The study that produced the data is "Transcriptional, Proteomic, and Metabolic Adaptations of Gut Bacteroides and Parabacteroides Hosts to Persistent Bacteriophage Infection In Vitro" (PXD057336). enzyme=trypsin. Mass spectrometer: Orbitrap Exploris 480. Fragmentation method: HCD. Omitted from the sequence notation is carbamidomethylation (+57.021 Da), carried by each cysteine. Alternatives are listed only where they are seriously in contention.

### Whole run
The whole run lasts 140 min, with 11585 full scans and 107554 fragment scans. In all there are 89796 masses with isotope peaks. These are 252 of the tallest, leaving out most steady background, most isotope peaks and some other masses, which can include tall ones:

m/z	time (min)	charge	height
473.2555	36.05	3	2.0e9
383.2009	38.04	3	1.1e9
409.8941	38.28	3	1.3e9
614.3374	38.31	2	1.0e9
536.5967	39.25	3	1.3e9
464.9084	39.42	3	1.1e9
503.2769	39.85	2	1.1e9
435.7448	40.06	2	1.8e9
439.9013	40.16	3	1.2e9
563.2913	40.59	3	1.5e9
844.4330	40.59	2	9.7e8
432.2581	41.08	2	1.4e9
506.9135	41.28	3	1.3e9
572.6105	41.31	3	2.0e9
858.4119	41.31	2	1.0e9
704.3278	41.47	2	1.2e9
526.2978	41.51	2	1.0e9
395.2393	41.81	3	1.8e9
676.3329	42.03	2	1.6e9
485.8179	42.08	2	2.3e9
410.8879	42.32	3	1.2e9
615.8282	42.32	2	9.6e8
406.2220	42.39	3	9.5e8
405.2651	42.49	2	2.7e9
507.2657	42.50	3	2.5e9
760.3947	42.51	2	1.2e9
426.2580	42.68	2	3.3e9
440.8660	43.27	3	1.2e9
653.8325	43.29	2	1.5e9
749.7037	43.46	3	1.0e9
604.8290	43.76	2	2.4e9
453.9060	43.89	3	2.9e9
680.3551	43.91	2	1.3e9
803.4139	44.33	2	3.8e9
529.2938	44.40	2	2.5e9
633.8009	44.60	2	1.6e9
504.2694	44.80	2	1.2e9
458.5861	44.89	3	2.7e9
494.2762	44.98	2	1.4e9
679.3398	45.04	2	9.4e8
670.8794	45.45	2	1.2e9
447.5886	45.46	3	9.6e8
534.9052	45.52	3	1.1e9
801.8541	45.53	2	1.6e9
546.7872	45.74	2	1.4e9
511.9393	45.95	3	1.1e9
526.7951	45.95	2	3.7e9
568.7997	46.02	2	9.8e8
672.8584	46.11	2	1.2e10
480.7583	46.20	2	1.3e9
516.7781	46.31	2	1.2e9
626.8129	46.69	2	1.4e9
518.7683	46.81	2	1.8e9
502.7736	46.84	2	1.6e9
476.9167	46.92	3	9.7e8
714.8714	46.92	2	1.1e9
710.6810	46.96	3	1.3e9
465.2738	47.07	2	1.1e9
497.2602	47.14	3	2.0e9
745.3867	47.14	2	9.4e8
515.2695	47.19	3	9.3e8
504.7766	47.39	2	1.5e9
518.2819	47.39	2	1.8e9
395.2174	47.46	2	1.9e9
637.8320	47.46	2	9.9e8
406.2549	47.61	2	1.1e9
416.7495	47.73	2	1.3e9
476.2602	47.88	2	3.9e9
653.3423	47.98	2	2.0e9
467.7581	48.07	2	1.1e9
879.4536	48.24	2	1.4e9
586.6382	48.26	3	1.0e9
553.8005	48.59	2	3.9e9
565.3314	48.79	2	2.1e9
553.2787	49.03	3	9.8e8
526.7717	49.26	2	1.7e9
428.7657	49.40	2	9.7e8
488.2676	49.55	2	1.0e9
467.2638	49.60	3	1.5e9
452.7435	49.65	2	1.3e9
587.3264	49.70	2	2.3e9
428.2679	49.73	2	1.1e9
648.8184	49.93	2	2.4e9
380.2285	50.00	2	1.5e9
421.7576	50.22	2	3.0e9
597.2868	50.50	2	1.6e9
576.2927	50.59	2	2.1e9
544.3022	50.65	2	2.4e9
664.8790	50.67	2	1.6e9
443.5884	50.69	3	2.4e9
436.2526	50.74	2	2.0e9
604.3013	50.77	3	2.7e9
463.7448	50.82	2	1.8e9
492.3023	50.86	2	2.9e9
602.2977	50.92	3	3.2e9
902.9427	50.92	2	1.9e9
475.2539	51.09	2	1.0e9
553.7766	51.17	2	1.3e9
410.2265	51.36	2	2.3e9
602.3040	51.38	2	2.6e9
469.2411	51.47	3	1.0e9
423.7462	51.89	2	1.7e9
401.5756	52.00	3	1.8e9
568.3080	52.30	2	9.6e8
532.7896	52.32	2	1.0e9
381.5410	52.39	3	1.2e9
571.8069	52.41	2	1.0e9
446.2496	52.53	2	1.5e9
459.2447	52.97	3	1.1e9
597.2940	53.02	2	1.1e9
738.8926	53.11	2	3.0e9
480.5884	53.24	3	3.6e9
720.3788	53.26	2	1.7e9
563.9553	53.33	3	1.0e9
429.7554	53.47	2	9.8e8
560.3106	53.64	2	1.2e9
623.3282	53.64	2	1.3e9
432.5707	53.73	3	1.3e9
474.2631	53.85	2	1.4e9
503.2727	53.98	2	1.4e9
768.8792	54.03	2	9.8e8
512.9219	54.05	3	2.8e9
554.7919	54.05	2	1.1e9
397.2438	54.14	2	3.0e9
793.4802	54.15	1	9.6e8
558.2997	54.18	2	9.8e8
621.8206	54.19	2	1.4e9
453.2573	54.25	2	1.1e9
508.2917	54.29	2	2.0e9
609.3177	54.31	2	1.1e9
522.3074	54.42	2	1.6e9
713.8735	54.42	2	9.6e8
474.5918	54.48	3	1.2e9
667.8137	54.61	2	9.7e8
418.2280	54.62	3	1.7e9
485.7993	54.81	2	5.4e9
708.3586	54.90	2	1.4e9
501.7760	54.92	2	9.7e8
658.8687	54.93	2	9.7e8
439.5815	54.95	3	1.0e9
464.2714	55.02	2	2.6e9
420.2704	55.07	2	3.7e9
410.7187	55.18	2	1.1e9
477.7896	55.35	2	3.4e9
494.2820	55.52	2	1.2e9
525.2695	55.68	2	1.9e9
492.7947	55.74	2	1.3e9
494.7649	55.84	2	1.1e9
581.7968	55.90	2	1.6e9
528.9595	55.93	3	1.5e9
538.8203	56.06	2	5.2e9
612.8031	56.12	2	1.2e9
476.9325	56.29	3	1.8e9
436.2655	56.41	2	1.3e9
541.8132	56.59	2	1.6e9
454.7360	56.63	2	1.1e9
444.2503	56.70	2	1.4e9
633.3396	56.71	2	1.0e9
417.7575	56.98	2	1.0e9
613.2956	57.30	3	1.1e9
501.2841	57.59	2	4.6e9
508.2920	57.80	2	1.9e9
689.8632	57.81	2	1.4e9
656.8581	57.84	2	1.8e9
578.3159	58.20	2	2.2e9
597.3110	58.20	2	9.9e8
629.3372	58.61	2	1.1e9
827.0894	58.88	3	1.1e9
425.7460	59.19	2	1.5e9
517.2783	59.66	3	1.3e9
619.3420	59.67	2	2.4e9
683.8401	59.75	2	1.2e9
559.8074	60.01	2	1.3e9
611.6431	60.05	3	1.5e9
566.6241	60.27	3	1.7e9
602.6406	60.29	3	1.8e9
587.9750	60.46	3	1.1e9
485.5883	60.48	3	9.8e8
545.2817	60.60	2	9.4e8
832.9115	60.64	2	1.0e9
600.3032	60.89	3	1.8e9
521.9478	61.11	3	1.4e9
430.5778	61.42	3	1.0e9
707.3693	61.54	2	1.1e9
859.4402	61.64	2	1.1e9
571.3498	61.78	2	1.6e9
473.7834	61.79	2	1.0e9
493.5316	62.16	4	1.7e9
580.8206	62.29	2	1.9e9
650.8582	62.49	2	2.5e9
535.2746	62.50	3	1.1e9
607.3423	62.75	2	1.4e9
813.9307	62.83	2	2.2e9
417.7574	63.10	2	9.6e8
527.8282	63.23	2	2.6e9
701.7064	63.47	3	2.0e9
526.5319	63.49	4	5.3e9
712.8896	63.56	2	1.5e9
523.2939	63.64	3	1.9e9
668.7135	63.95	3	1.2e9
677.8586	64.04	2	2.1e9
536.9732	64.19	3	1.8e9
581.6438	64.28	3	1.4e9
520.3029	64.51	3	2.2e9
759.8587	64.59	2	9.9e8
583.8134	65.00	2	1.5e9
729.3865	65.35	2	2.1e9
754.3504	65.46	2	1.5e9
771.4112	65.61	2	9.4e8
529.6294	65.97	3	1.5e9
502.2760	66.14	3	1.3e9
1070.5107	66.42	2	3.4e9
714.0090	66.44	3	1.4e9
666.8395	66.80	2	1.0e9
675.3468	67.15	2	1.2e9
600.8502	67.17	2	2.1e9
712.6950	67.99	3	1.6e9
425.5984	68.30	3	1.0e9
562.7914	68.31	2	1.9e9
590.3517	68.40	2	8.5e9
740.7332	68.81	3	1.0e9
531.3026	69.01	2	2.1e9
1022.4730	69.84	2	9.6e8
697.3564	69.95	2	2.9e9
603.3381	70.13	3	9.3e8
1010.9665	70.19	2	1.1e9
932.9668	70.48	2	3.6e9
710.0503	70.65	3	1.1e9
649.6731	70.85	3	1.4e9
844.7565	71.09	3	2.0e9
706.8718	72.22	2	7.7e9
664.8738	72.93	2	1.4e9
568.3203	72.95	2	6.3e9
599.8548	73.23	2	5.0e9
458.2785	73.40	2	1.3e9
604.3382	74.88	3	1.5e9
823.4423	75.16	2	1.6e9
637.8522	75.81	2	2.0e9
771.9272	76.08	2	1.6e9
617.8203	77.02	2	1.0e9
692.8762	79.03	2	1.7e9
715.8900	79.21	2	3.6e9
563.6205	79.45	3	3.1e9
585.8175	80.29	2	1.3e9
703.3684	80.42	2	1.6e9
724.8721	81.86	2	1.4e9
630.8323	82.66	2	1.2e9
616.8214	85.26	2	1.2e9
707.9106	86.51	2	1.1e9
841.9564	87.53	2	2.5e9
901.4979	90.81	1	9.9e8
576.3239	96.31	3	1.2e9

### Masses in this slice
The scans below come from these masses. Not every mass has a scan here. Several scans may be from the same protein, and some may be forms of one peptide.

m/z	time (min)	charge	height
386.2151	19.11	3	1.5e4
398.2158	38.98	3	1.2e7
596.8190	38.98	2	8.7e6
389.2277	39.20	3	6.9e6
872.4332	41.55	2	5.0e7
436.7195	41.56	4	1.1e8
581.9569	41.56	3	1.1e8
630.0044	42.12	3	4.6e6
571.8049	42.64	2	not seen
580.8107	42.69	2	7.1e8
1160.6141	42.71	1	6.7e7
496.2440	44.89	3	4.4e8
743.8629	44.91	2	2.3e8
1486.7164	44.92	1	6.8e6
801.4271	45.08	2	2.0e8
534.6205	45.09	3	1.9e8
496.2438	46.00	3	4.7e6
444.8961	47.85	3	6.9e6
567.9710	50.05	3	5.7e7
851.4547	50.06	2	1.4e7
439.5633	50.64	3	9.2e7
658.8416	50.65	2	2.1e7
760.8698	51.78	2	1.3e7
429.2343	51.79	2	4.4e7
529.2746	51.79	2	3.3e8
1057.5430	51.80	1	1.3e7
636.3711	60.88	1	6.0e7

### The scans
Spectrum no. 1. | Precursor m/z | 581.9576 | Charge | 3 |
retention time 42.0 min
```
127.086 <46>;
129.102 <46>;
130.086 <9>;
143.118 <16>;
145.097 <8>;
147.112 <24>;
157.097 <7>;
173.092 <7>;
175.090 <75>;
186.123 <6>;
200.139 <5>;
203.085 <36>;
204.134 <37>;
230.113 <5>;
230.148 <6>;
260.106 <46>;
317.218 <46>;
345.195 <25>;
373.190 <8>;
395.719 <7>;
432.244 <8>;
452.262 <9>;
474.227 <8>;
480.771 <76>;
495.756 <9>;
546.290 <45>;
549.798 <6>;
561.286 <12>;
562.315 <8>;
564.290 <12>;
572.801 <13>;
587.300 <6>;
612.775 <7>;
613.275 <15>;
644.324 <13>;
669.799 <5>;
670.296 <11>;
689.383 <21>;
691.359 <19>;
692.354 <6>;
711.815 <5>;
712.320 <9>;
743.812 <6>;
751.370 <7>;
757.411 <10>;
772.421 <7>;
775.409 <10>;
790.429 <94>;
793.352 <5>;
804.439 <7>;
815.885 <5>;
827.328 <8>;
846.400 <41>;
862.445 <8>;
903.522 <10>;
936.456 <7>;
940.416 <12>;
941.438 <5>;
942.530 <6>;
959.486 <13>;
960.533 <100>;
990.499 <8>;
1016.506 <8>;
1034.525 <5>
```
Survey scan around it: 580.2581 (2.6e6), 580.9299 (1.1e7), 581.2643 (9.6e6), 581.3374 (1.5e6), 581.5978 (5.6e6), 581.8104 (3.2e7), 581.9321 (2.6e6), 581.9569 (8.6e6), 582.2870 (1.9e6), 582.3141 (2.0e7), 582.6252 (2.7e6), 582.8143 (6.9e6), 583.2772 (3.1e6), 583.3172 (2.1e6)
Proposed peptide: IEGHTECLIESAKEK (confidence 90%)
Assigned peaks: 129.102 y1-H2O, 130.086 y1-NH3, 147.112 y1, 562.315 y5, 691.359 y6, 751.370 y13^2, 804.439 y7, 815.885 y14^2, 827.328 b7, 940.416 b8
Probably mixed in: AMGITKEDIGK (2+), giving 203.085 b2, 204.134 y2, 260.106 b3, 317.218 y3, 373.190 b4, 432.244 y4, 561.286 y5, 689.383 y6, 790.429 y7, 846.400 b8, 959.486 b9, 960.533 y9, 1016.506 b10

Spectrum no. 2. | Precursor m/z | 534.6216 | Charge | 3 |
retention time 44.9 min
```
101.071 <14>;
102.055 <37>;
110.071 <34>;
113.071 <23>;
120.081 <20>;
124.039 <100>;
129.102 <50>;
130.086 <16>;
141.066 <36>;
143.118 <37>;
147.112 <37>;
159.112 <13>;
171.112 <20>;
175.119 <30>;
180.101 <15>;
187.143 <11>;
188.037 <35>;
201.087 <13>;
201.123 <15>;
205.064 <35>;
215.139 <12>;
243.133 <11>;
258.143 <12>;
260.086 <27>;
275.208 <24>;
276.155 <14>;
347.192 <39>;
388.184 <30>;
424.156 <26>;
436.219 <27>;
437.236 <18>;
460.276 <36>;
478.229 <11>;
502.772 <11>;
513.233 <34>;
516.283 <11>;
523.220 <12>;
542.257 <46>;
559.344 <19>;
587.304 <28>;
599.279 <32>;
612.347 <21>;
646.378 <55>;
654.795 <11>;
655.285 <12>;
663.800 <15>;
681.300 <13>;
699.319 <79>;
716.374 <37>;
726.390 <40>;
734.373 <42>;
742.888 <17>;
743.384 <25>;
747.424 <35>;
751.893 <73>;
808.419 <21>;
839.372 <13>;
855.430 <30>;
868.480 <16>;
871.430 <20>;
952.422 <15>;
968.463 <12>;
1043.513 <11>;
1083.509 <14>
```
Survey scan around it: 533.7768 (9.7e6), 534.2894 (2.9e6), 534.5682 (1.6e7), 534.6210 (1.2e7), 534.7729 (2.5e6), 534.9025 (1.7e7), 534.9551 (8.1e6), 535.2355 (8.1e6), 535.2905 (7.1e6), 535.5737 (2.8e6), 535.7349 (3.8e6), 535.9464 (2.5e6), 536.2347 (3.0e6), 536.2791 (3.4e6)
Proposed peptide: VADRVANETSVIAEK (confidence 99%)
Assigned peaks: 102.055 imm. E, 129.102 y1-H2O, 130.086 y1-NH3, 143.118 a2, 147.112 y1, 171.112 b2, 258.143 a3, 276.155 y2, 347.192 y3, 460.276 y4, 559.344 y5, 612.347 b6, 646.378 y6, 716.374 y13^2, 726.390 b7, 742.888 y14-H2O^2, 743.384 y14-NH3^2, 747.424 y7, 751.893 y14^2, 855.430 b8, 1043.513 b10
Probably mixed in: GM(ox)AENPDHFFQHR (3+), giving 175.119 y1, 205.064 b2, 587.304 y4, 734.373 y5, 871.430 y6, 1083.509 y8

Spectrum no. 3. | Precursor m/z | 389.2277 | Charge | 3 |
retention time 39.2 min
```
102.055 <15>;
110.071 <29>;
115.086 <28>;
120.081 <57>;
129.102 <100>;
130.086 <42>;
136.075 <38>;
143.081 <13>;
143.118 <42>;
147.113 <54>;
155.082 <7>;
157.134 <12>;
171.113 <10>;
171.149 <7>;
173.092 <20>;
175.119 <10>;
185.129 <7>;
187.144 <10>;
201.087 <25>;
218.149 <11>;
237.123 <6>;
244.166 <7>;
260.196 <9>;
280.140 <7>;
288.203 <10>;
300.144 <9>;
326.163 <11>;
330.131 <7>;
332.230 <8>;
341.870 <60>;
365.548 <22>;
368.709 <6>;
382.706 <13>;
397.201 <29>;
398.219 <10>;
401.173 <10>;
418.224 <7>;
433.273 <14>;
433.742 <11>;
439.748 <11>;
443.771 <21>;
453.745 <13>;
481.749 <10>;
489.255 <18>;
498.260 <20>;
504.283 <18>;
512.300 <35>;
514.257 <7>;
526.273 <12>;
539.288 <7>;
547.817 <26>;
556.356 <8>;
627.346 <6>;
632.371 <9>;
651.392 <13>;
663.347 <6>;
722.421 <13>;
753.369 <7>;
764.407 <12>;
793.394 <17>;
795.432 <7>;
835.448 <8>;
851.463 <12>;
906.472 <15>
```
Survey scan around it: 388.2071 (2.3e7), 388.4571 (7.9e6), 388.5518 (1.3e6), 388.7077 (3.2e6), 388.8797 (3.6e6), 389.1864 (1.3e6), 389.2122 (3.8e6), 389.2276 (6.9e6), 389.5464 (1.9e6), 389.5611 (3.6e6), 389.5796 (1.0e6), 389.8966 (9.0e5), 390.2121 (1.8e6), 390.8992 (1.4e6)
Proposed peptide: AAHIRDEIIK (confidence 99%)
Assigned peaks: 102.055 imm. E, 110.071 imm. H, 115.086 a2, 129.102 y1-H2O, 130.086 y1-NH3, 143.081 b2, 147.113 y1, 187.144 y3^2, 260.196 y2, 280.140 b3, 341.870 y8^3, 365.548 y9^3, 397.201 b7^2, 443.771 y7^2, 453.745 b8^2, 512.300 y8^2, 547.817 y9^2, 793.394 b7, 906.472 b8

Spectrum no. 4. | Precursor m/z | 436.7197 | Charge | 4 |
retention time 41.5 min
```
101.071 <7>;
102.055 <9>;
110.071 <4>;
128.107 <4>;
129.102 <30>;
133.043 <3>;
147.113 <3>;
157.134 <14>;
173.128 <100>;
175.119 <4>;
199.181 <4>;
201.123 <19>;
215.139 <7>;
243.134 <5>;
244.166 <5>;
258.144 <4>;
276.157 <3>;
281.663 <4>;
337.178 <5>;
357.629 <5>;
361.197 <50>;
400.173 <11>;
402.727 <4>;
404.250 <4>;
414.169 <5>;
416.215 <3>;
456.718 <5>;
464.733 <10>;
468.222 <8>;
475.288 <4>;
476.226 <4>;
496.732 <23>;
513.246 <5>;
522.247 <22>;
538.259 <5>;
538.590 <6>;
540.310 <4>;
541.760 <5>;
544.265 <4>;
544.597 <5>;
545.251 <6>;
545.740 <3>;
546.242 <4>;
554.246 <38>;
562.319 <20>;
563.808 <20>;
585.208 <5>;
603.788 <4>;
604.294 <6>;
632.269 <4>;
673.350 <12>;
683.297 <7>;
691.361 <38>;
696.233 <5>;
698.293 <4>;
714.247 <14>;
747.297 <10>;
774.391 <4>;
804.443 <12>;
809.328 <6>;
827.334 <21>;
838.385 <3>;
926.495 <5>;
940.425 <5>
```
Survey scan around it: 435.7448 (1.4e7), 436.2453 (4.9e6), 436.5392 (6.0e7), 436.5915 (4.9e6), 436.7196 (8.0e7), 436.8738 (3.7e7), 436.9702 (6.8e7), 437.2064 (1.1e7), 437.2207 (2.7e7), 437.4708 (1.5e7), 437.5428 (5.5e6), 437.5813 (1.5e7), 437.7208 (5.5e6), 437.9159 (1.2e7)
The same neutral mass as scan 1, at another charge and at about the same time. Recurring here: that scan's b7, b8, y1, y5, y6 and y7.
Proposed peptide: IEGHTECLIESAKEK (confidence 99%)
Assigned peaks: 102.055 imm. E, 110.071 imm. H, 129.102 y1-H2O, 133.043 imm. C(cam), 147.113 y1, 215.139 a2, 243.134 b2, 258.144 y2-H2O, 276.157 y2, 281.663 y5^2, 337.178 y6-H2O^2, 402.727 y7^2, 404.250 y3, 414.169 b7^2, 416.215 ESAK internal, 475.288 y4, 538.259 b5, 544.265 y14^3, 544.597 y14^3 M+1, 562.319 y5, 673.350 y6-H2O, 691.361 y6, 804.443 y7, 809.328 b7-H2O, 827.334 b7, 940.425 b8

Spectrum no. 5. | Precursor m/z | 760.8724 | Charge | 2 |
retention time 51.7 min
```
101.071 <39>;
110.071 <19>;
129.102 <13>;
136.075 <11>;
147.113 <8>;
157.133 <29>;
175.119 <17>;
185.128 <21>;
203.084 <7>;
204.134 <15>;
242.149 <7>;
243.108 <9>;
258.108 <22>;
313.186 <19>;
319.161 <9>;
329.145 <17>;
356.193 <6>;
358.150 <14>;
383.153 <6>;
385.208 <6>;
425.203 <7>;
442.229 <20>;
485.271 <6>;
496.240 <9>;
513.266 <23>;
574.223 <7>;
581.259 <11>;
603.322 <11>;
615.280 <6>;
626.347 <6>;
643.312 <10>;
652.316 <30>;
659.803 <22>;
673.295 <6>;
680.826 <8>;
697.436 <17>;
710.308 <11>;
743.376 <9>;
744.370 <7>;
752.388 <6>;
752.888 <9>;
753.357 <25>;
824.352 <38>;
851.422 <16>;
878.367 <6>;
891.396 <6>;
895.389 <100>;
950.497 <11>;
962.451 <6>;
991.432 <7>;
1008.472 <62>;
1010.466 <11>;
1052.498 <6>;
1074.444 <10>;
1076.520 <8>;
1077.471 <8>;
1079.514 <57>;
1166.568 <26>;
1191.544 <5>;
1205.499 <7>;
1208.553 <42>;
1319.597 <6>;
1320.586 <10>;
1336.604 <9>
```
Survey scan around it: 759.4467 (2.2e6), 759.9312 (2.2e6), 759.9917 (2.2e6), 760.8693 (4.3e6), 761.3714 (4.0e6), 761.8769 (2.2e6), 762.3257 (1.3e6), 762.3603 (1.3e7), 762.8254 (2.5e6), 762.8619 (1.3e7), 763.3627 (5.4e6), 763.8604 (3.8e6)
Proposed peptide: ALQEAIANENYER (confidence 99%)
Assigned peaks: 101.071 imm. Q, 136.075 imm. Y, 157.133 a2, 175.119 y1, 185.128 b2, 242.149 LQ internal, 258.108 QE internal, 313.186 b3, 329.145 QEA internal, 385.208 EAIA internal, 425.203 b4-NH3, 442.229 b4, 485.271 a5, 496.240 b5-NH3, 513.266 b5, 626.347 b6, 659.803 y11-H2O^2, 710.308 y5, 824.352 y6, 878.367 y7-NH3, 895.389 y7, 1008.472 y8, 1079.514 y9, 1208.553 y10, 1336.604 y11

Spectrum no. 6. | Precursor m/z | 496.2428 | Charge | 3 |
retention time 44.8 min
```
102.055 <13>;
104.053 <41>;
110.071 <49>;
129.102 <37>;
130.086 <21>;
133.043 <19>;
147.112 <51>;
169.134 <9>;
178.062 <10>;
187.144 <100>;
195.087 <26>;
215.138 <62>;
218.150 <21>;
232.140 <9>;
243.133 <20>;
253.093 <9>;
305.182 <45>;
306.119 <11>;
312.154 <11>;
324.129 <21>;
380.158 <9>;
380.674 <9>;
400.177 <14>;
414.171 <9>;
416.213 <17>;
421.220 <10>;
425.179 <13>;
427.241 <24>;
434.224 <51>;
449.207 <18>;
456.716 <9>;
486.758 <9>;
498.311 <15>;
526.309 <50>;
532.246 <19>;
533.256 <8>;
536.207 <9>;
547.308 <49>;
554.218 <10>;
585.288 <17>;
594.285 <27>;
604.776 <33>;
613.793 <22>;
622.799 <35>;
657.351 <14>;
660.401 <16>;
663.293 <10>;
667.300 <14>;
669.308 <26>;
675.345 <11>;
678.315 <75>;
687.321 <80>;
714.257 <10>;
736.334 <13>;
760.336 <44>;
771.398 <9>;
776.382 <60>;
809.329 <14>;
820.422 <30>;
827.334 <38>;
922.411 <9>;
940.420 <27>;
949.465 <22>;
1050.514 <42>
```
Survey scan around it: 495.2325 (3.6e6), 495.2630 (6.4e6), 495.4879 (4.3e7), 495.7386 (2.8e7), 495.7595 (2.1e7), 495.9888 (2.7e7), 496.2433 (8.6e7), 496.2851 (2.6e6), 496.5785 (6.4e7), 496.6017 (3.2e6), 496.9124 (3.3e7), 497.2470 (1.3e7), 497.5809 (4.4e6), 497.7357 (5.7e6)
Against scan 4, the neutral mass is about 257.14 Da lighter. Shared peaks include that scan's b2, b7, b7^2, b8 and y1. Moved by the same mass: scan 4's y4 to 218.150 (y2 here), y5 to 305.182 (y3 here), y6 to 434.224 (y4 here), y7 to 547.308 (y5 here).
Proposed peptide: IEGHTECLIESAK (confidence 99%)
Assigned peaks: 102.055 imm. E, 110.071 imm. H, 129.102 y1-H2O, 130.086 y1-NH3, 133.043 imm. C(cam), 147.112 y1, 195.087 GH internal, 215.138 a2, 218.150 y2, 243.133 b2, 305.182 y3, 306.119 EGH-H2O internal, 324.129 EGH internal, 414.171 b7^2, 416.213 y4-H2O, 425.179 EGHT internal, 434.224 y4, 547.308 y5, 585.288 y10-H2O^2, 594.285 y10^2, 613.793 y11-H2O^2, 622.799 y11^2, 667.300 b6, 678.315 y12-H2O^2, 687.321 y12^2, 809.329 b7-H2O, 820.422 y7, 827.334 b7, 922.411 b8-H2O, 940.420 b8, 949.465 y8, 1050.514 y9
Probably mixed in: NRGVVMNPVDHPMGGGEGR (4+), giving 232.140 y2, 427.241 b4, 526.309 b5, 532.246 y6, 657.351 b6, 760.336 y8

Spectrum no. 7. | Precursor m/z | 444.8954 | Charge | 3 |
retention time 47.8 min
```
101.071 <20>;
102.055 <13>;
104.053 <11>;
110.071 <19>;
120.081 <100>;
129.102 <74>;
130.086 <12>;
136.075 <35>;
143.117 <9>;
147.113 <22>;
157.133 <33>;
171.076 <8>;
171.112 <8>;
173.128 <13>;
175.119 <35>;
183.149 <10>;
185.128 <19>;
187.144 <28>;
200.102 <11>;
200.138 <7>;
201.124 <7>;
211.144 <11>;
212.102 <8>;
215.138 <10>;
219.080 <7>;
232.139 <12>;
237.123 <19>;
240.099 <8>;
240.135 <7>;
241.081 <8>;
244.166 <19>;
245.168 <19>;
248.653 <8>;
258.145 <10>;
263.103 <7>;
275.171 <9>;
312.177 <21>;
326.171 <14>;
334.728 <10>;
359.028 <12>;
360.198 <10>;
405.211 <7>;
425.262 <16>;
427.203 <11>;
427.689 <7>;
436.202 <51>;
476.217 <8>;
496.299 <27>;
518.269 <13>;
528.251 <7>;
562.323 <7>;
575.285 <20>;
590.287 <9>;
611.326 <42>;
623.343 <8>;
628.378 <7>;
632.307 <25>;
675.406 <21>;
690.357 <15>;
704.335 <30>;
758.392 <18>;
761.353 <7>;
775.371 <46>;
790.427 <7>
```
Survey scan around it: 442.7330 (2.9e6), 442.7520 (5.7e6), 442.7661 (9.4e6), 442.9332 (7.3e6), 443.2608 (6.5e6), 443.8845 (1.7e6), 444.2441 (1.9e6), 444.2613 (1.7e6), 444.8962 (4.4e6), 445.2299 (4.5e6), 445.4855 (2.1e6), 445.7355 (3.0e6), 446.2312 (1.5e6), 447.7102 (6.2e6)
Proposed peptide: M(ox)KAEVFDALHR (confidence 98%)
Assigned peaks: 102.055 imm. E, 104.053 imm. M, 110.071 imm. H, 120.081 imm. F, 175.119 y1, 248.653 y4^2, 312.177 y2, 425.262 y3, 476.217 b4, 496.299 y4, 575.285 b5, 611.326 y5, 758.392 y6

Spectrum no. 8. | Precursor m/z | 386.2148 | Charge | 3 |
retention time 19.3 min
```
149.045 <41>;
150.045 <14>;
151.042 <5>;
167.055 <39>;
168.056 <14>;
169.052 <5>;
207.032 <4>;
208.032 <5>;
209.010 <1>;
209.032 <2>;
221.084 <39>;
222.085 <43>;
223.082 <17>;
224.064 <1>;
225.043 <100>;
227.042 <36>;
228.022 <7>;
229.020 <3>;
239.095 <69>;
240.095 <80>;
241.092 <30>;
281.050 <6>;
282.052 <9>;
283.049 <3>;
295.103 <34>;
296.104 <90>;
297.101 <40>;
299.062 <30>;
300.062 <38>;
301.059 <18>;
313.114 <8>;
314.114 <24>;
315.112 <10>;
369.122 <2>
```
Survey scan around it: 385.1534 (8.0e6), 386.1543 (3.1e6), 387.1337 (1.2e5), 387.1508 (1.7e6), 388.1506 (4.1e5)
Proposed peptide: unknown

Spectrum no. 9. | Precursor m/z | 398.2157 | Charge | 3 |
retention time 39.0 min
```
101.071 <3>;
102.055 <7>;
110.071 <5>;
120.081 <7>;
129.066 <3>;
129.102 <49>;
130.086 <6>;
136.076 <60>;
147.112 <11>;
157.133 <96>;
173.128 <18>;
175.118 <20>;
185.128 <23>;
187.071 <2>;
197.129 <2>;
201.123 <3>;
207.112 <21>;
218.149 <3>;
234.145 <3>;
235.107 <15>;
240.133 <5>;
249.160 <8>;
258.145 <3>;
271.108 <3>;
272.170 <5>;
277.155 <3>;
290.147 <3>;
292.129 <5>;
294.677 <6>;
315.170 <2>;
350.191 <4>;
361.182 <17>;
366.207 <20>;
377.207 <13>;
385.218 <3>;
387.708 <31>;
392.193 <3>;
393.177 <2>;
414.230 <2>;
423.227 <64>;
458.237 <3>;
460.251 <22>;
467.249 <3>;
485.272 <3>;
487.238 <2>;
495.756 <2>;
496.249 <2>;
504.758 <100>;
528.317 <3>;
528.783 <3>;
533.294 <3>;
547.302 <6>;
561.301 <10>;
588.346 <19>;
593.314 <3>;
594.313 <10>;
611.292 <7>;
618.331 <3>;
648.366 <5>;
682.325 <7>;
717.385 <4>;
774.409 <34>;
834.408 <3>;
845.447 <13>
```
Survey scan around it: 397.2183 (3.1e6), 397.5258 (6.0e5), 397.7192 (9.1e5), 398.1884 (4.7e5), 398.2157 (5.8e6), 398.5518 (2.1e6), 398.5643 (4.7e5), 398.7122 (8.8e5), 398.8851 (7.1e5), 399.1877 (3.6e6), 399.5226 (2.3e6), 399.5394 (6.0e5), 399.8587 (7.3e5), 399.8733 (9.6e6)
Proposed peptide: ALYAGEKVADR (confidence 99%)
Assigned peaks: 101.071 AG-CO internal, 102.055 imm. E, 129.066 AG internal, 136.076 imm. Y, 157.133 a2, 175.118 y1, 185.128 b2, 187.071 GE internal, 207.112 YA-CO internal, 235.107 YA internal, 240.133 EK-H2O internal, 249.160 LY-CO internal, 258.145 EK internal, 277.155 LY internal, 290.147 y2, 292.129 YAG internal, 294.677 y5^2, 350.191 y6-H2O^2, 361.182 y3, 387.708 y7^2, 423.227 y8^2, 458.237 b5-H2O, 460.251 y4, 495.756 y9-H2O^2, 496.249 y9-NH3^2, 504.758 y9^2, 561.301 y10^2, 588.346 y5, 717.385 y6, 774.409 y7, 845.447 y8

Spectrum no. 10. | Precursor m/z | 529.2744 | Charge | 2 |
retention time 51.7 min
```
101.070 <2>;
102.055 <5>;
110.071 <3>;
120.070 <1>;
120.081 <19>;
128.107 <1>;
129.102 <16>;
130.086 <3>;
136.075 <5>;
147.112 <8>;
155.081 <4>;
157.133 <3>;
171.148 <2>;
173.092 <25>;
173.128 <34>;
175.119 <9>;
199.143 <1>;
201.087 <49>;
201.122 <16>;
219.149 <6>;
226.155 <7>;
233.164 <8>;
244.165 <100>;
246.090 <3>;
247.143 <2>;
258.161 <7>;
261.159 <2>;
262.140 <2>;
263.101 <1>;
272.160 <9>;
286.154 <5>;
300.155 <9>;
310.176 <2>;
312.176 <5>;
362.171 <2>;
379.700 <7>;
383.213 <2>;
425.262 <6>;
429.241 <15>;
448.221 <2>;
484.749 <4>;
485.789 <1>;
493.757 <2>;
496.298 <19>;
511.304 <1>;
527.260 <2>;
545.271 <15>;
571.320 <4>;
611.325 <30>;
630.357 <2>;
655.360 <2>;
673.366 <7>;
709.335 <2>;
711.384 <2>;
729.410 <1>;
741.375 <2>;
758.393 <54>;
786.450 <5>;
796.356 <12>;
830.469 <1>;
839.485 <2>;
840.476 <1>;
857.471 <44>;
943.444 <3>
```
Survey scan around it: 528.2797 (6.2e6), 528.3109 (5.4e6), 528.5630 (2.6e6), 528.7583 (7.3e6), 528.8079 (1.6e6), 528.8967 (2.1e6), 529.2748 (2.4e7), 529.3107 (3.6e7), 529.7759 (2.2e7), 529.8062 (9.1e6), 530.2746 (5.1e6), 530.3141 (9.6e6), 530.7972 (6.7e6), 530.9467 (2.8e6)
Compared with scan 7, this peptide measures about 275.13 Da lighter. Shared peaks include scan 7's y1, y2, y3, y4, y5 and y6. Moved by the same mass: that scan's b4 to 201.087 (b2 here), b5 to 300.155 (b3 here).
Proposed peptide: AEVFDALHR (confidence 99%)
Assigned peaks: 102.055 imm. E, 110.071 imm. H, 120.081 imm. F, 173.092 a2, 175.119 y1, 201.087 b2, 219.149 VF-CO internal, 247.143 VF internal, 263.101 FD internal, 272.160 a3, 300.155 b3, 312.176 y2, 362.171 VFD internal, 379.700 y6^2, 425.262 y3, 484.749 y8-H2O^2, 493.757 y8^2, 496.298 y4, 611.325 y5, 758.393 y6
Probably mixed in: SIAIKPWDK (2+), giving 147.112 y1, 201.122 b2, 262.140 y2, 448.221 y3, 545.271 y4, 673.366 y5, 786.450 y6

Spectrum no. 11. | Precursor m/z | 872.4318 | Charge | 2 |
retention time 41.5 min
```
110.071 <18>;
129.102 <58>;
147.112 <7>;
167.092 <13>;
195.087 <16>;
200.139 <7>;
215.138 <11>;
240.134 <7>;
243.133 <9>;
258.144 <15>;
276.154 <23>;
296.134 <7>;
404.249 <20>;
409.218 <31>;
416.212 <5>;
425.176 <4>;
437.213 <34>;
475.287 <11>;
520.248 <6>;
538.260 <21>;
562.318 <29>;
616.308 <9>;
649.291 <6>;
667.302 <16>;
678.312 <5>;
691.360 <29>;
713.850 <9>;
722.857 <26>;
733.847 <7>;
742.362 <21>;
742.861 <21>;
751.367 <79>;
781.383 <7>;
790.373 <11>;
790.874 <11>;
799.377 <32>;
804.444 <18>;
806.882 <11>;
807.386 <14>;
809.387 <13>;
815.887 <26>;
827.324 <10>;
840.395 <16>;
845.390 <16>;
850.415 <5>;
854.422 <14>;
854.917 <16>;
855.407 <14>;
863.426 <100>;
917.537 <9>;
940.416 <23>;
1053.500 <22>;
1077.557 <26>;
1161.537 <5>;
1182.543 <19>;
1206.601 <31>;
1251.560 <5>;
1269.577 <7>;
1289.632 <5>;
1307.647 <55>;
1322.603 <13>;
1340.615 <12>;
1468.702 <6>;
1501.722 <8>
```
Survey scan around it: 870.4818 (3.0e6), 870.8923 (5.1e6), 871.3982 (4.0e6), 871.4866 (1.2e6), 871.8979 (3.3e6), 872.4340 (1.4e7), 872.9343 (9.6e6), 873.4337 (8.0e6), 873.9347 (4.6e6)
The same neutral mass as scan 4, in a different charge state and at about the same time. The peaks in common include that scan's b8, y1, y2, y3, y4, y5, y6 and y7.
Proposed peptide: IEGHTECLIESAKEK (confidence 99%)
Assigned peaks: 110.071 imm. H, 129.102 y1-H2O, 147.112 y1, 167.092 GH-CO internal, 195.087 GH internal, 200.139 AK internal, 215.138 a2, 243.133 b2, 258.144 y2-H2O, 276.154 y2, 296.134 GHT internal, 404.249 y3, 409.218 a4, 416.212 ESAK internal, 425.176 EGHT internal, 437.213 b4, 475.287 y4, 520.248 b5-H2O, 538.260 b5, 562.318 y5, 649.291 b6-H2O, 667.302 b6, 691.360 y6, 713.850 y12-H2O^2, 722.857 y12^2, 742.362 y13-H2O^2, 742.861 y13-H2O^2 M+1, 751.367 y13^2, 790.373 b14-H2O^2, 790.874 b14-H2O^2 M+1, 799.377 b14^2, 804.444 y7, 806.882 y14-H2O^2, 807.386 y14-H2O^2 M+1, 815.887 y14^2, 863.426 parent-H2O^2, 940.416 b8, 1053.500 b9, 1077.557 y9, 1182.543 b10, 1206.601 y10, 1251.560 b11-H2O, 1269.577 b11, 1289.632 y11-H2O, 1307.647 y11, 1322.603 b12-H2O, 1340.615 b12, 1468.702 b13, 1501.722 y13

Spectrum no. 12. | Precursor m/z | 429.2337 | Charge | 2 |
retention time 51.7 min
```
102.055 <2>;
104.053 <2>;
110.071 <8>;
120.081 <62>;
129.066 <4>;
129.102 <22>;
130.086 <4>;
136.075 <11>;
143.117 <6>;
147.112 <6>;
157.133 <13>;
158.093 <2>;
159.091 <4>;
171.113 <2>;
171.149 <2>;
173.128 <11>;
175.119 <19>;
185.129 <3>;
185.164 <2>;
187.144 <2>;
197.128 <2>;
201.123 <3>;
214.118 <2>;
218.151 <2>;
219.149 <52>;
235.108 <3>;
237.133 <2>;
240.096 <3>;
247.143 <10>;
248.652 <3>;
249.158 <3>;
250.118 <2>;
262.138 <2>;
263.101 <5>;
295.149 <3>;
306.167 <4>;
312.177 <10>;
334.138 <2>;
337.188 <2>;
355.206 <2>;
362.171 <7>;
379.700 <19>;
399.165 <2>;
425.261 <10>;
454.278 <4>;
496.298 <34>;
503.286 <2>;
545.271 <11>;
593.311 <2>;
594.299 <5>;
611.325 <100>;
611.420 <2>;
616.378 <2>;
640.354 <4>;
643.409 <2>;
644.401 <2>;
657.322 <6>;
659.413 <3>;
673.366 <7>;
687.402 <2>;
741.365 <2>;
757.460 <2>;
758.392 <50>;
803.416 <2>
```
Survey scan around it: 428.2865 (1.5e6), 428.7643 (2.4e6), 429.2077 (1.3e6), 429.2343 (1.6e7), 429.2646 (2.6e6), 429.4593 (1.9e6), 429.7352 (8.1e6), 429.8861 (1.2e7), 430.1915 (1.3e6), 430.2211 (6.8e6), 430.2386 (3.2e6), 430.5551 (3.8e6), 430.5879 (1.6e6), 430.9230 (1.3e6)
Relative to scan 10, this peptide measures about 200.08 Da lighter. The two peak together, so the shorter may have broken off the longer in the ion source. Recurring here: scan 10's y1, y2, y3, y4, y5, y6 and y6^2.
Proposed peptide: VFDALHR (confidence 99%)
Assigned peaks: 110.071 imm. H, 120.081 imm. F, 157.133 AL-CO internal, 158.093 y1-NH3, 175.119 y1, 185.129 AL internal, 219.149 a2, 235.108 FD-CO internal, 247.143 b2, 248.652 y4^2, 263.101 FD internal, 295.149 y2-NH3, 306.167 y5^2, 312.177 y2, 334.138 FDA internal, 362.171 b3, 379.700 y6^2, 425.261 y3, 496.298 y4, 593.311 y5-H2O, 594.299 y5-NH3, 611.325 y5, 741.365 y6-NH3, 758.392 y6

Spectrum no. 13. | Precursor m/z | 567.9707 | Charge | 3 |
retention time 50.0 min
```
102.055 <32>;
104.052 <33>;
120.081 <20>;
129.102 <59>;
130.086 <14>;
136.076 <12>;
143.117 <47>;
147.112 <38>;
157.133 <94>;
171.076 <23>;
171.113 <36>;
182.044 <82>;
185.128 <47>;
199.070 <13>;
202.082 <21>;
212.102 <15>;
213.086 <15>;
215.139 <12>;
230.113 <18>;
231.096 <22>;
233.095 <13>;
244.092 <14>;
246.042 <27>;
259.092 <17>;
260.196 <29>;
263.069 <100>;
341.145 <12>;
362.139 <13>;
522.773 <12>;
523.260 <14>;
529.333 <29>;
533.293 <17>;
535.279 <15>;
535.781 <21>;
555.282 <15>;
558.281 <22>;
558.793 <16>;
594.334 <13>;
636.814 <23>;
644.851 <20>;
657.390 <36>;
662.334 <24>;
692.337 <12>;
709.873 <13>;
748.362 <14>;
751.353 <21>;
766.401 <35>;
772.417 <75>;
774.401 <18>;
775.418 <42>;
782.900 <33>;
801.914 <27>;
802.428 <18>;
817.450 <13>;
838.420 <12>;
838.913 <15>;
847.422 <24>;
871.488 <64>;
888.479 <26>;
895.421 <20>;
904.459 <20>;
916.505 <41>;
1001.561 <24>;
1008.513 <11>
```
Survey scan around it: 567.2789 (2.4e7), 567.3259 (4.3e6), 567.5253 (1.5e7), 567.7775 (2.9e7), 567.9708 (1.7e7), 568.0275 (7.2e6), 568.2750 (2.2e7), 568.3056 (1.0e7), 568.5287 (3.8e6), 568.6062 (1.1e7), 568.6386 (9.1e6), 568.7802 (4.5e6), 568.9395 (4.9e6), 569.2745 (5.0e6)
Proposed peptide: VANETSVIAEKANDIK (confidence 99%)
Assigned peaks: 102.055 imm. E, 129.102 y1-H2O, 130.086 y1-NH3, 143.117 a2, 147.112 y1, 171.113 b2, 260.196 y2, 594.334 y11^2, 644.851 y12^2, 766.401 y14^2, 801.914 y15^2, 888.479 y8, 1001.561 y9
Probably mixed in: DM(ox)VDGAPSVVK (2+), giving 263.069 b2, 362.139 b3, 529.333 y5, 657.390 y7, 772.417 y8, 871.488 y9

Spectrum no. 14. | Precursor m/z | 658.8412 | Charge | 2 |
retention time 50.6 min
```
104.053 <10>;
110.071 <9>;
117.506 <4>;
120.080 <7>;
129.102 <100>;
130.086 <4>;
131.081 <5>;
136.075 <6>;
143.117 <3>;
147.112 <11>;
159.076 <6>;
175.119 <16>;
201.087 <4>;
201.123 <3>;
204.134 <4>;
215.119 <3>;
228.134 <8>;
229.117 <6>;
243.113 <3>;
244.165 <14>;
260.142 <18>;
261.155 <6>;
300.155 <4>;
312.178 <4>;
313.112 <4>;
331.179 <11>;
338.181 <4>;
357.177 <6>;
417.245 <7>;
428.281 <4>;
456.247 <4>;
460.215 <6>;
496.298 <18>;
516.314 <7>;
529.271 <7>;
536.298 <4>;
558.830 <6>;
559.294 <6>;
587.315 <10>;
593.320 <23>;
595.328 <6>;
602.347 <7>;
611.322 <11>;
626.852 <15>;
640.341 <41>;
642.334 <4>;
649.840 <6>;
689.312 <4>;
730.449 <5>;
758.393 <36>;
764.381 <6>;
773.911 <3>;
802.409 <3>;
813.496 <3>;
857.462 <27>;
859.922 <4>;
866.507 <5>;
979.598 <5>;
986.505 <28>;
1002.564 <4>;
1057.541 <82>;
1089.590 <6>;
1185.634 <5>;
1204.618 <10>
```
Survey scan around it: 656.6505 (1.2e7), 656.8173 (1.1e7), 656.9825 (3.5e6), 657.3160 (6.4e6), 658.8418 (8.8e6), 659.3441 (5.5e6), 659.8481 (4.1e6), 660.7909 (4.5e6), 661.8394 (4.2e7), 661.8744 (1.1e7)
Relative to scan 7, this peptide measures about 16.00 Da lighter. Shared peaks include that scan's y1, y2, y4, y5 and y6. Moved by the same mass: that scan's b5 to 559.294.
Proposed peptide: MKAEVFDALHR (confidence 99%)
Assigned peaks: 104.053 imm. M, 110.071 imm. H, 120.080 imm. F, 175.119 y1, 201.087 AE internal, 243.113 b2-NH3, 260.142 b2, 300.155 AEV internal, 312.178 y2, 331.179 b3, 496.298 y4, 529.271 y9^2, 559.294 b5, 593.320 y10^2, 611.322 y5, 649.840 parent-H2O^2, 758.393 y6, 857.462 y7, 986.505 y8, 1057.541 y9, 1185.634 y10
Probably mixed in: IDSGSQTIVGVNK (2+), giving 147.112 y1, 229.117 b2, 261.155 y2, 417.245 y4, 516.314 y5, 689.312 b7, 730.449 y7, 1089.590 y11, 1204.618 y12

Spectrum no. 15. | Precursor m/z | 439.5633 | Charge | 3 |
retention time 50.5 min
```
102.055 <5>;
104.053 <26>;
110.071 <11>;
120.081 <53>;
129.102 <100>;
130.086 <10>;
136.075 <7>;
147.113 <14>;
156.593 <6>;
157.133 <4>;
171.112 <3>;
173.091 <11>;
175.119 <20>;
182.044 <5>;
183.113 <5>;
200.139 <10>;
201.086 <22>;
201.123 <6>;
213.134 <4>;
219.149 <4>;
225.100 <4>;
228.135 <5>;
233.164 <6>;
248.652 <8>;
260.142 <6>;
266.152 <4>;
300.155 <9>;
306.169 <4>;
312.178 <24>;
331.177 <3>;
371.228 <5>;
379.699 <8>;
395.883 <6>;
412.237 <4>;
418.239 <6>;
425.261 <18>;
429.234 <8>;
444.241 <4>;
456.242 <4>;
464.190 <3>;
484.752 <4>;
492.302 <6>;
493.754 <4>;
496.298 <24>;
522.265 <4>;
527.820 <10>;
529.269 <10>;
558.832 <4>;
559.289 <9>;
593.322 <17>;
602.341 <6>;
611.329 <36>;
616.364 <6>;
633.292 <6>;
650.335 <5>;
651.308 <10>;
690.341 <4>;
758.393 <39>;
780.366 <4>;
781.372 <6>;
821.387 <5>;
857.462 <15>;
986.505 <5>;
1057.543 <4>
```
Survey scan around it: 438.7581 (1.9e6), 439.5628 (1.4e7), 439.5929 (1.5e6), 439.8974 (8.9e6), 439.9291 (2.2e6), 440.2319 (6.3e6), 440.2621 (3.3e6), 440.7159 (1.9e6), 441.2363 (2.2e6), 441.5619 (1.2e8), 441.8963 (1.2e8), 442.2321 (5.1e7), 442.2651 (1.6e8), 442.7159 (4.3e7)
Same neutral mass as scan 14, in a different charge state and at about the same time. Shared peaks include scan 14's y4, y5, y6, y7, y8, y9, y9^2 and y10^2.
Proposed peptide: MKAEVFDALHR (confidence 99%)
Assigned peaks: 102.055 imm. E, 104.053 imm. M, 110.071 imm. H, 120.081 imm. F, 156.593 y2^2, 173.091 AE-CO internal, 175.119 y1, 200.139 KA internal, 201.086 AE internal, 213.134 y3^2, 248.652 y4^2, 260.142 b2, 300.155 AEV internal, 306.169 y5^2, 312.178 y2, 331.177 b3, 379.699 y6^2, 395.883 y10^3, 425.261 y3, 429.234 y7^2, 484.752 y8-H2O^2, 493.754 y8^2, 496.298 y4, 529.269 y9^2, 559.289 b5, 593.322 y10^2, 611.329 y5, 758.393 y6, 821.387 b7, 857.462 y7, 986.505 y8, 1057.543 y9

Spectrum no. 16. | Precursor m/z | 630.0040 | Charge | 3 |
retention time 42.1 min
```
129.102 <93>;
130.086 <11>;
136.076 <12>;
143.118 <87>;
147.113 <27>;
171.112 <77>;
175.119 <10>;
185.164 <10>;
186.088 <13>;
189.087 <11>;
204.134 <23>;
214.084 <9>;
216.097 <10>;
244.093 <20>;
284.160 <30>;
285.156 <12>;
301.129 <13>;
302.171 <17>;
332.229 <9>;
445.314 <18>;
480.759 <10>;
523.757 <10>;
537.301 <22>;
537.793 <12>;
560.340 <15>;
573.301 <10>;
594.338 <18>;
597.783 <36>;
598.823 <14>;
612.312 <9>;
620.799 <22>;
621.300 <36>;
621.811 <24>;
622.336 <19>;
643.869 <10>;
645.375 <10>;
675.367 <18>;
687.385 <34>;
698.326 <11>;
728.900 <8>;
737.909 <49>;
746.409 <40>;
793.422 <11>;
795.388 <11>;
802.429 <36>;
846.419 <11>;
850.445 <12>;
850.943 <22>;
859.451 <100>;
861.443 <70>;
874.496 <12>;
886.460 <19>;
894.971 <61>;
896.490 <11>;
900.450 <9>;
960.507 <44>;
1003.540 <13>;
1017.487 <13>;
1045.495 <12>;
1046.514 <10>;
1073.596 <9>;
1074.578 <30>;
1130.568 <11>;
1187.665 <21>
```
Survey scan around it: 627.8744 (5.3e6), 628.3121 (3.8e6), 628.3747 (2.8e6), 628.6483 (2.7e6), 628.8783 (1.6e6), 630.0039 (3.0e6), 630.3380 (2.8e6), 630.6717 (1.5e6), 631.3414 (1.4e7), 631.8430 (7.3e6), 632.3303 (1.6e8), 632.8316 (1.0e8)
Against scan 13, the neutral mass is about 186.10 Da heavier. The peaks in common include scan 13's b2 and y1. Moved by the same mass, divided by the ion's charge: that scan's y8 to 1074.578 (y10 here), y9 to 1187.665 (y11 here), y11^2 to 687.385 (y13^2 here), y12^2 to 737.909 (y14^2 here), y14^2 to 859.451 (y16^2 here).
Proposed peptide: VANETSVIAEKAN(deam)DIKGK (confidence 99%)
Assigned peaks: 129.102 y1-H2O, 130.086 y1-NH3, 143.118 a2, 147.113 y1, 171.112 b2, 186.088 AN internal, 189.087 TS internal, 204.134 y2, 216.097 NE-CO internal, 244.093 NE internal, 285.156 b3, 332.229 y3, 445.314 y4, 537.793 y10^2, 560.340 y5, 573.301 y16^3, 594.338 y11^2, 643.869 y12^2, 675.367 y6, 687.385 y13^2, 728.900 y14-H2O^2, 737.909 y14^2, 746.409 y7, 793.422 y15-H2O^2, 802.429 y15^2, 850.445 y16-H2O^2, 850.943 y16-NH3^2, 859.451 y16^2, 874.496 y8, 886.460 y17-NH3^2, 894.971 y17^2, 1003.540 y9, 1074.578 y10, 1187.665 y11

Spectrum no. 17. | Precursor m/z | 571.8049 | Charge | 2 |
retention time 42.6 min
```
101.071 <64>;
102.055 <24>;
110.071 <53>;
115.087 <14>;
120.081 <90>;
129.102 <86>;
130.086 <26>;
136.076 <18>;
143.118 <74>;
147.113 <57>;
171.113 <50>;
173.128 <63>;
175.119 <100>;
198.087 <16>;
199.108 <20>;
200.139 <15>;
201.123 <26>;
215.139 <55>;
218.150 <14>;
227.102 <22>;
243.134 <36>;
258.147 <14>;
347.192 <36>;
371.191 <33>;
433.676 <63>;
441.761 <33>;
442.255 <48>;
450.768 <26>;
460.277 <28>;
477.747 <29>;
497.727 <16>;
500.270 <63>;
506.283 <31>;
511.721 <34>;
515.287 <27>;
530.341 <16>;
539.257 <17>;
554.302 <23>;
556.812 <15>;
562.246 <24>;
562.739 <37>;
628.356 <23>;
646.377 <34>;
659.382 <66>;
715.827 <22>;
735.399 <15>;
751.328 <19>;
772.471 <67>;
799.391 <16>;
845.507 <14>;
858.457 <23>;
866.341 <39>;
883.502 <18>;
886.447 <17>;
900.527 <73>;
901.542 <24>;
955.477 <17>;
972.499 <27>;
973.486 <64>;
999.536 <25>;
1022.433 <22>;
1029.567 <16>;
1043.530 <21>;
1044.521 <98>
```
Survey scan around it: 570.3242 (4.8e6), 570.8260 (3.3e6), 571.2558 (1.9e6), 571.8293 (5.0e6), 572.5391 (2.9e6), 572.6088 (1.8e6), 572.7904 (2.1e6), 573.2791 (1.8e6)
Compared with scan 2, the neutral mass is about 459.25 Da lighter. The peaks in common include scan 2's b2, y1, y3, y4 and y6.
Proposed peptide: VANET(-h2o)SVIAEK (confidence 50%) or VANE(-h2o)TSVIAEK (confidence 30%) or VANETS(-h2o)VIAEK (confidence 5%)
The doubt is over which residue is modified.
Assigned peaks (first sequence): 102.055 imm. E, 129.102 y1-H2O, 130.086 y1-NH3, 143.118 a2, 147.113 y1, 171.113 b2, 258.147 y2-H2O, 347.192 y3, 460.277 y4, 477.747 y9-H2O^2, 646.377 y6, 858.457 y8, 955.477 y9-NH3, 972.499 y9, 1043.530 y10

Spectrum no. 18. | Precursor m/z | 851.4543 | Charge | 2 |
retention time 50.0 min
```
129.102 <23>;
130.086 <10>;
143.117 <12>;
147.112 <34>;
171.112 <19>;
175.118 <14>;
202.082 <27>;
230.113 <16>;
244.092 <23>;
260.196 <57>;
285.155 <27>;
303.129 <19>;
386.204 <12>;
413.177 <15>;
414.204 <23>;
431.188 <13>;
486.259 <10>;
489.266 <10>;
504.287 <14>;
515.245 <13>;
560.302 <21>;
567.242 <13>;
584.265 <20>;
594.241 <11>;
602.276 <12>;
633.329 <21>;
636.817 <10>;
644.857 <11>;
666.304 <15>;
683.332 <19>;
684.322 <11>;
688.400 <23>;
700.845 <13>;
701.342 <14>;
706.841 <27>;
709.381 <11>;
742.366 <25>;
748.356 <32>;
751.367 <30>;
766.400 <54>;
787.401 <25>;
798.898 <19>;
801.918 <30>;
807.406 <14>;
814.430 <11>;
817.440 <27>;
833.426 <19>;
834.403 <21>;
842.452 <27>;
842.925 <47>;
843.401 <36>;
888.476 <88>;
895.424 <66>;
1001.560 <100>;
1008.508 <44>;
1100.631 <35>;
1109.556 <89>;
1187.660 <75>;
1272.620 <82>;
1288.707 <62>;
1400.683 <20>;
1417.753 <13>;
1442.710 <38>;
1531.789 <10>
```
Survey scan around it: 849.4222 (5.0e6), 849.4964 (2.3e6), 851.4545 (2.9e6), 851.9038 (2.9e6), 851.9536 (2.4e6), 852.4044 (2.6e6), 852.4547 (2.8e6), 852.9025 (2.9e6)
Same neutral mass as scan 13, at another charge and at about the same time. The peaks in common include that scan's b2, y1, y2, y8, y9, y12^2, y14^2 and y15^2.
Proposed peptide: VANETSVIAEKANDIK (confidence 99%)
Assigned peaks: 129.102 y1-H2O, 130.086 y1-NH3, 143.117 a2, 147.112 y1, 171.112 b2, 244.092 NE internal, 260.196 y2, 285.155 b3, 489.266 y4, 515.245 b5, 560.302 y5, 584.265 b6-H2O, 602.276 b6, 644.857 y12^2, 683.332 b7-H2O, 684.322 b7-NH3, 688.400 y6, 701.342 b7, 709.381 y13^2, 766.400 y14^2, 801.918 y15^2, 814.430 b8, 817.440 y7, 842.452 parent-H2O^2, 888.476 y8, 1001.560 y9, 1100.631 y10, 1187.660 y11, 1288.707 y12, 1417.753 y13, 1442.710 b14, 1531.789 y14
Probably mixed in: SNTQYTLFDESKNR (2+), giving 175.118 y1, 202.082 b2, 303.129 b3, 431.188 b4, 504.287 y4, 633.329 y5, 748.356 y6, 895.424 y7, 1008.508 y8, 1109.556 y9, 1272.620 y10, 1400.683 y11

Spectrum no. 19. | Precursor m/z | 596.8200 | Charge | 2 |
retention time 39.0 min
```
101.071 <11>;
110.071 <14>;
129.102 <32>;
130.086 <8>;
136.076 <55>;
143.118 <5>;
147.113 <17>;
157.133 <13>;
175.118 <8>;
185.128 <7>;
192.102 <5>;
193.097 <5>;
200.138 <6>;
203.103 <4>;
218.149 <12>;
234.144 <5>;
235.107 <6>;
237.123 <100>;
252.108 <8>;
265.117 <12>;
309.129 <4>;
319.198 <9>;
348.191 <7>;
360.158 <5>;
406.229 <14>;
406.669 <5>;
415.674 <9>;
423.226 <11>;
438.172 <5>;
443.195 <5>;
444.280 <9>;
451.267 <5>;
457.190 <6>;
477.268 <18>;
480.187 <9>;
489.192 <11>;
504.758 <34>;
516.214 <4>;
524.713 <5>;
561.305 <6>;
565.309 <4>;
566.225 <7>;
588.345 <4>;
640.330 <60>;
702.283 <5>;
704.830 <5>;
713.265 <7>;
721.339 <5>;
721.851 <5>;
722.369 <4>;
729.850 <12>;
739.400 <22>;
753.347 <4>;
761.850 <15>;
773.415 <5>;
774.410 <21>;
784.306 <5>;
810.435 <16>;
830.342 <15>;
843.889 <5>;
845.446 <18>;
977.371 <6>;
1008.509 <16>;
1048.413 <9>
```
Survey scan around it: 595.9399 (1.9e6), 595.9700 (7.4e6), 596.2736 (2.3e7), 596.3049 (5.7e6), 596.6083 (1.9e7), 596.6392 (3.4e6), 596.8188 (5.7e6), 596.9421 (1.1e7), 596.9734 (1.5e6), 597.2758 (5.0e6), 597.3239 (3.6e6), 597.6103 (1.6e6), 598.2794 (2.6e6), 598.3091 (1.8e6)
The same neutral mass as scan 9, at another charge and at about the same time. Recurring here: that scan's b2, y1, y5, y7, y8, y8^2, y9^2 and y10^2.
Proposed peptide: ALYAGEKVADR (confidence 99%)
Assigned peaks: 136.076 imm. Y, 157.133 a2, 175.118 y1, 185.128 b2, 348.191 b3, 423.226 y8^2, 504.758 y9^2, 561.305 y10^2, 588.345 y5, 774.410 y7, 845.446 y8, 1008.509 y9
Probably mixed in: TYGGHGEQM(ox)AVYASTAK (3+), giving 147.113 y1, 218.149 y2, 265.117 b2, 319.198 y3, 406.229 y4, 477.268 y5, 640.330 y6, 702.283 b7, 739.400 y7, 810.435 y8, 830.342 b8, 977.371 b9, 1048.413 b10

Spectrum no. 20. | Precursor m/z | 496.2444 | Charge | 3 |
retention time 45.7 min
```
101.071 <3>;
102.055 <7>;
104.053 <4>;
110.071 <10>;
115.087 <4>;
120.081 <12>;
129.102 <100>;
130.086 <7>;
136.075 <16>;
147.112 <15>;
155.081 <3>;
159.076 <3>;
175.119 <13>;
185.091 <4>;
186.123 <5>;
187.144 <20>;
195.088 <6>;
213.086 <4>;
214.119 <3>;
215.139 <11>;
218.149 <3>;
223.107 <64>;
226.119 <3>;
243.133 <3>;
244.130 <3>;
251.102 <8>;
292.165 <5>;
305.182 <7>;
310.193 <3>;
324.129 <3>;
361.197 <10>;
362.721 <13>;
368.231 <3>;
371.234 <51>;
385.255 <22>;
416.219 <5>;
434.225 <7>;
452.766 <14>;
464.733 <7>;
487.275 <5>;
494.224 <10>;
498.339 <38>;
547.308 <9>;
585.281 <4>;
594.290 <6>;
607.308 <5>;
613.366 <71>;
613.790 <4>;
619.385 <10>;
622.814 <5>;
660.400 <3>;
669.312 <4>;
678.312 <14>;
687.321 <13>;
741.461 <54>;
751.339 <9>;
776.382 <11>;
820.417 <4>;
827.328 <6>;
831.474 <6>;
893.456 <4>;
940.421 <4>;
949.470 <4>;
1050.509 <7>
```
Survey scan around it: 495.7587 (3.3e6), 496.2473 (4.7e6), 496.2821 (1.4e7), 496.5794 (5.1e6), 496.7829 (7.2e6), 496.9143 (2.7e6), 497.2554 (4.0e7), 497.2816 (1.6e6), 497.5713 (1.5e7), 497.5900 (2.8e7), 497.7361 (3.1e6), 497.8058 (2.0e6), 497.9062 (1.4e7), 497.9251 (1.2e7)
Same precursor as scan 6. The peaks in common include that scan's y3, y4, y5, y7, y8, y9, y10^2 and y12^2.
Proposed peptide: IEGHTECLIESAK (confidence 99%)
Assigned peaks: 102.055 imm. E, 110.071 imm. H, 129.102 y1-H2O, 130.086 y1-NH3, 147.112 y1, 215.139 a2, 218.149 y2, 243.133 b2, 305.182 y3, 416.219 y4-H2O, 434.225 y4, 547.308 y5, 585.281 y10-H2O^2, 594.290 y10^2, 613.790 y11-H2O^2, 660.400 y6, 678.312 y12-H2O^2, 687.321 y12^2, 820.417 y7, 827.328 b7, 940.421 b8, 949.470 y8, 1050.509 y9
Probably mixed in: SYKDLPLR (2+), giving 175.119 y1, 251.102 b2, 385.255 y3, 494.224 b4, 498.339 y4, 607.308 b5, 613.366 y5, 741.461 y6

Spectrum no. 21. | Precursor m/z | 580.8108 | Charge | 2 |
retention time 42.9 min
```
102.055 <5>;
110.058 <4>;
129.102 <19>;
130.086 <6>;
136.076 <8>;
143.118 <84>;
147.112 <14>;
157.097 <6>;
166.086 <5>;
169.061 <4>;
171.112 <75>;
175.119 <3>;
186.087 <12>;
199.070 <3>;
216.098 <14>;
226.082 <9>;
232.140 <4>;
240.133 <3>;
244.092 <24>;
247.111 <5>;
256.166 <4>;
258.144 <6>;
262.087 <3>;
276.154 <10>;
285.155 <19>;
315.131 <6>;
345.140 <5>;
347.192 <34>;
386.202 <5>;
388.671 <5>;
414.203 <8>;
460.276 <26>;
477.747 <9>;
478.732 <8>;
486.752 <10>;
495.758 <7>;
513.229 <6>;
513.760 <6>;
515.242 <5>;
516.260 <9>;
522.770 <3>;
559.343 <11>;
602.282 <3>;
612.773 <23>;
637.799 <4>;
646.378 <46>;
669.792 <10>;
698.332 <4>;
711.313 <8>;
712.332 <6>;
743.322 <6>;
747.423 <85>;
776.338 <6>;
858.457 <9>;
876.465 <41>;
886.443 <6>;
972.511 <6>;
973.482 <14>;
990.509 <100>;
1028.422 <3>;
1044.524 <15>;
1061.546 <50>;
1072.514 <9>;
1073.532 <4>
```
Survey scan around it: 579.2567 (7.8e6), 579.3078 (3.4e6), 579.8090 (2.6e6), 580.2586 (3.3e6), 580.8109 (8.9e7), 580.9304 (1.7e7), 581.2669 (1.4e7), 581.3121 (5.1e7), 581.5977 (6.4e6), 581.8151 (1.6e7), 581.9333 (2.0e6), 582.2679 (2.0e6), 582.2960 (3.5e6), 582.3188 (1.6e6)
Compared with scan 2, this peptide measures about 441.24 Da lighter. Shared peaks include that scan's b2, y1, y2, y3, y4, y5, y6 and y7. Shifted by that mass, divided by the ion's charge: scan 2's b7 to 285.155 (b3 here), b10 to 602.282 (b6 here), y13^2 to 495.758 (y9^2 here).
Proposed peptide: VANETSVIAEK (confidence 99%)
Assigned peaks: 102.055 imm. E, 129.102 y1-H2O, 130.086 y1-NH3, 143.118 a2, 147.112 y1, 171.112 b2, 186.087 AN internal, 216.098 NE-CO internal, 226.082 NE-H2O internal, 244.092 NE internal, 258.144 y2-H2O, 276.154 y2, 285.155 b3, 315.131 ANE internal, 345.140 NET internal, 347.192 y3, 460.276 y4, 486.752 y9-H2O^2, 495.758 y9^2, 515.242 b5, 559.343 y5, 602.282 b6, 646.378 y6, 747.423 y7, 858.457 y8-H2O, 876.465 y8, 973.482 y9-NH3, 990.509 y9, 1044.524 y10-NH3, 1061.546 y10

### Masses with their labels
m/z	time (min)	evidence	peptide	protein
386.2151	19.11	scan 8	not assigned	-
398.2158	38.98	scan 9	ALYAGEKVADR	YtxH domain-containing protein (A0A139KM07)
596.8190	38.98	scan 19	ALYAGEKVADR	YtxH domain-containing protein (A0A139KM07)
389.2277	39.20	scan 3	AAHIRDEIIK	DNA helicase UvrB (A0AAQ0LP83)
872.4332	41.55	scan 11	IEGHTECLIESAKEK	YtxH domain-containing protein (A0A139KM07)
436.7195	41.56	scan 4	IEGHTECLIESAKEK	YtxH domain-containing protein (A0A139KM07)
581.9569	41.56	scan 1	IEGHTECLIESAKEK	YtxH domain-containing protein (A0A139KM07)
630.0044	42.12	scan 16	VANETSVIAEKAN(deam)DIKGK	YtxH domain-containing protein (A0A139KM07)
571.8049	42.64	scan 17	VANET(-h2o)SVIAEK (site uncertain)	YtxH domain-containing protein (A0A139KM07)
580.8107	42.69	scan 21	VANETSVIAEK	YtxH domain-containing protein (A0A139KM07)
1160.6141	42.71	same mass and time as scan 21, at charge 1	VANETSVIAEK	YtxH domain-containing protein (A0A139KM07)
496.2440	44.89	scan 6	IEGHTECLIESAK	YtxH domain-containing protein (A0A139KM07)
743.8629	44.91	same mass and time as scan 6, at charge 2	IEGHTECLIESAK	YtxH domain-containing protein (A0A139KM07)
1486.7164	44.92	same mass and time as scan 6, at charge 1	IEGHTECLIESAK	YtxH domain-containing protein (A0A139KM07)
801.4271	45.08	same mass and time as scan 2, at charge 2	VADRVANETSVIAEK	YtxH domain-containing protein (A0A139KM07)
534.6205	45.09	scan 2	VADRVANETSVIAEK	YtxH domain-containing protein (A0A139KM07)
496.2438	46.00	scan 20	IEGHTECLIESAK	YtxH domain-containing protein (A0A139KM07)
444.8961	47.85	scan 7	M(ox)KAEVFDALHR	YtxH domain-containing protein (A0A139KM07)
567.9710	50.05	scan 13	VANETSVIAEKANDIK	YtxH domain-containing protein (A0A139KM07)
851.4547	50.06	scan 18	VANETSVIAEKANDIK	YtxH domain-containing protein (A0A139KM07)
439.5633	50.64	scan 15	MKAEVFDALHR	YtxH domain-containing protein (A0A139KM07)
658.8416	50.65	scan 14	MKAEVFDALHR	YtxH domain-containing protein (A0A139KM07)
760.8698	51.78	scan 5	ALQEAIANENYER	DNA helicase UvrB (A0AAQ0LP83)
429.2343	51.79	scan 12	VFDALHR	YtxH domain-containing protein (A0A139KM07)
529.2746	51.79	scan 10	AEVFDALHR	YtxH domain-containing protein (A0A139KM07)
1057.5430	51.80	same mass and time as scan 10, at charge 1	AEVFDALHR	YtxH domain-containing protein (A0A139KM07)
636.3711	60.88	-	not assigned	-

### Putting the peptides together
- Scans 1, 2, 4, 6, 7, 9, 10, 11, 12, 13, 14, 15, 16, 17, 18, 19, 20 and 21: 10 peptides of YtxH domain-containing protein (DW712_04500, A0A139KM07, Bacteroides intestinalis). These scans cover residues 34-88 of its 98 residues.
- Scans 3 and 5: 2 peptides of DNA helicase UvrB (DWX27_12470, A0AAQ0LP83, Bacteroides intestinalis). These scans cover residues 173-195 of its 200 residues.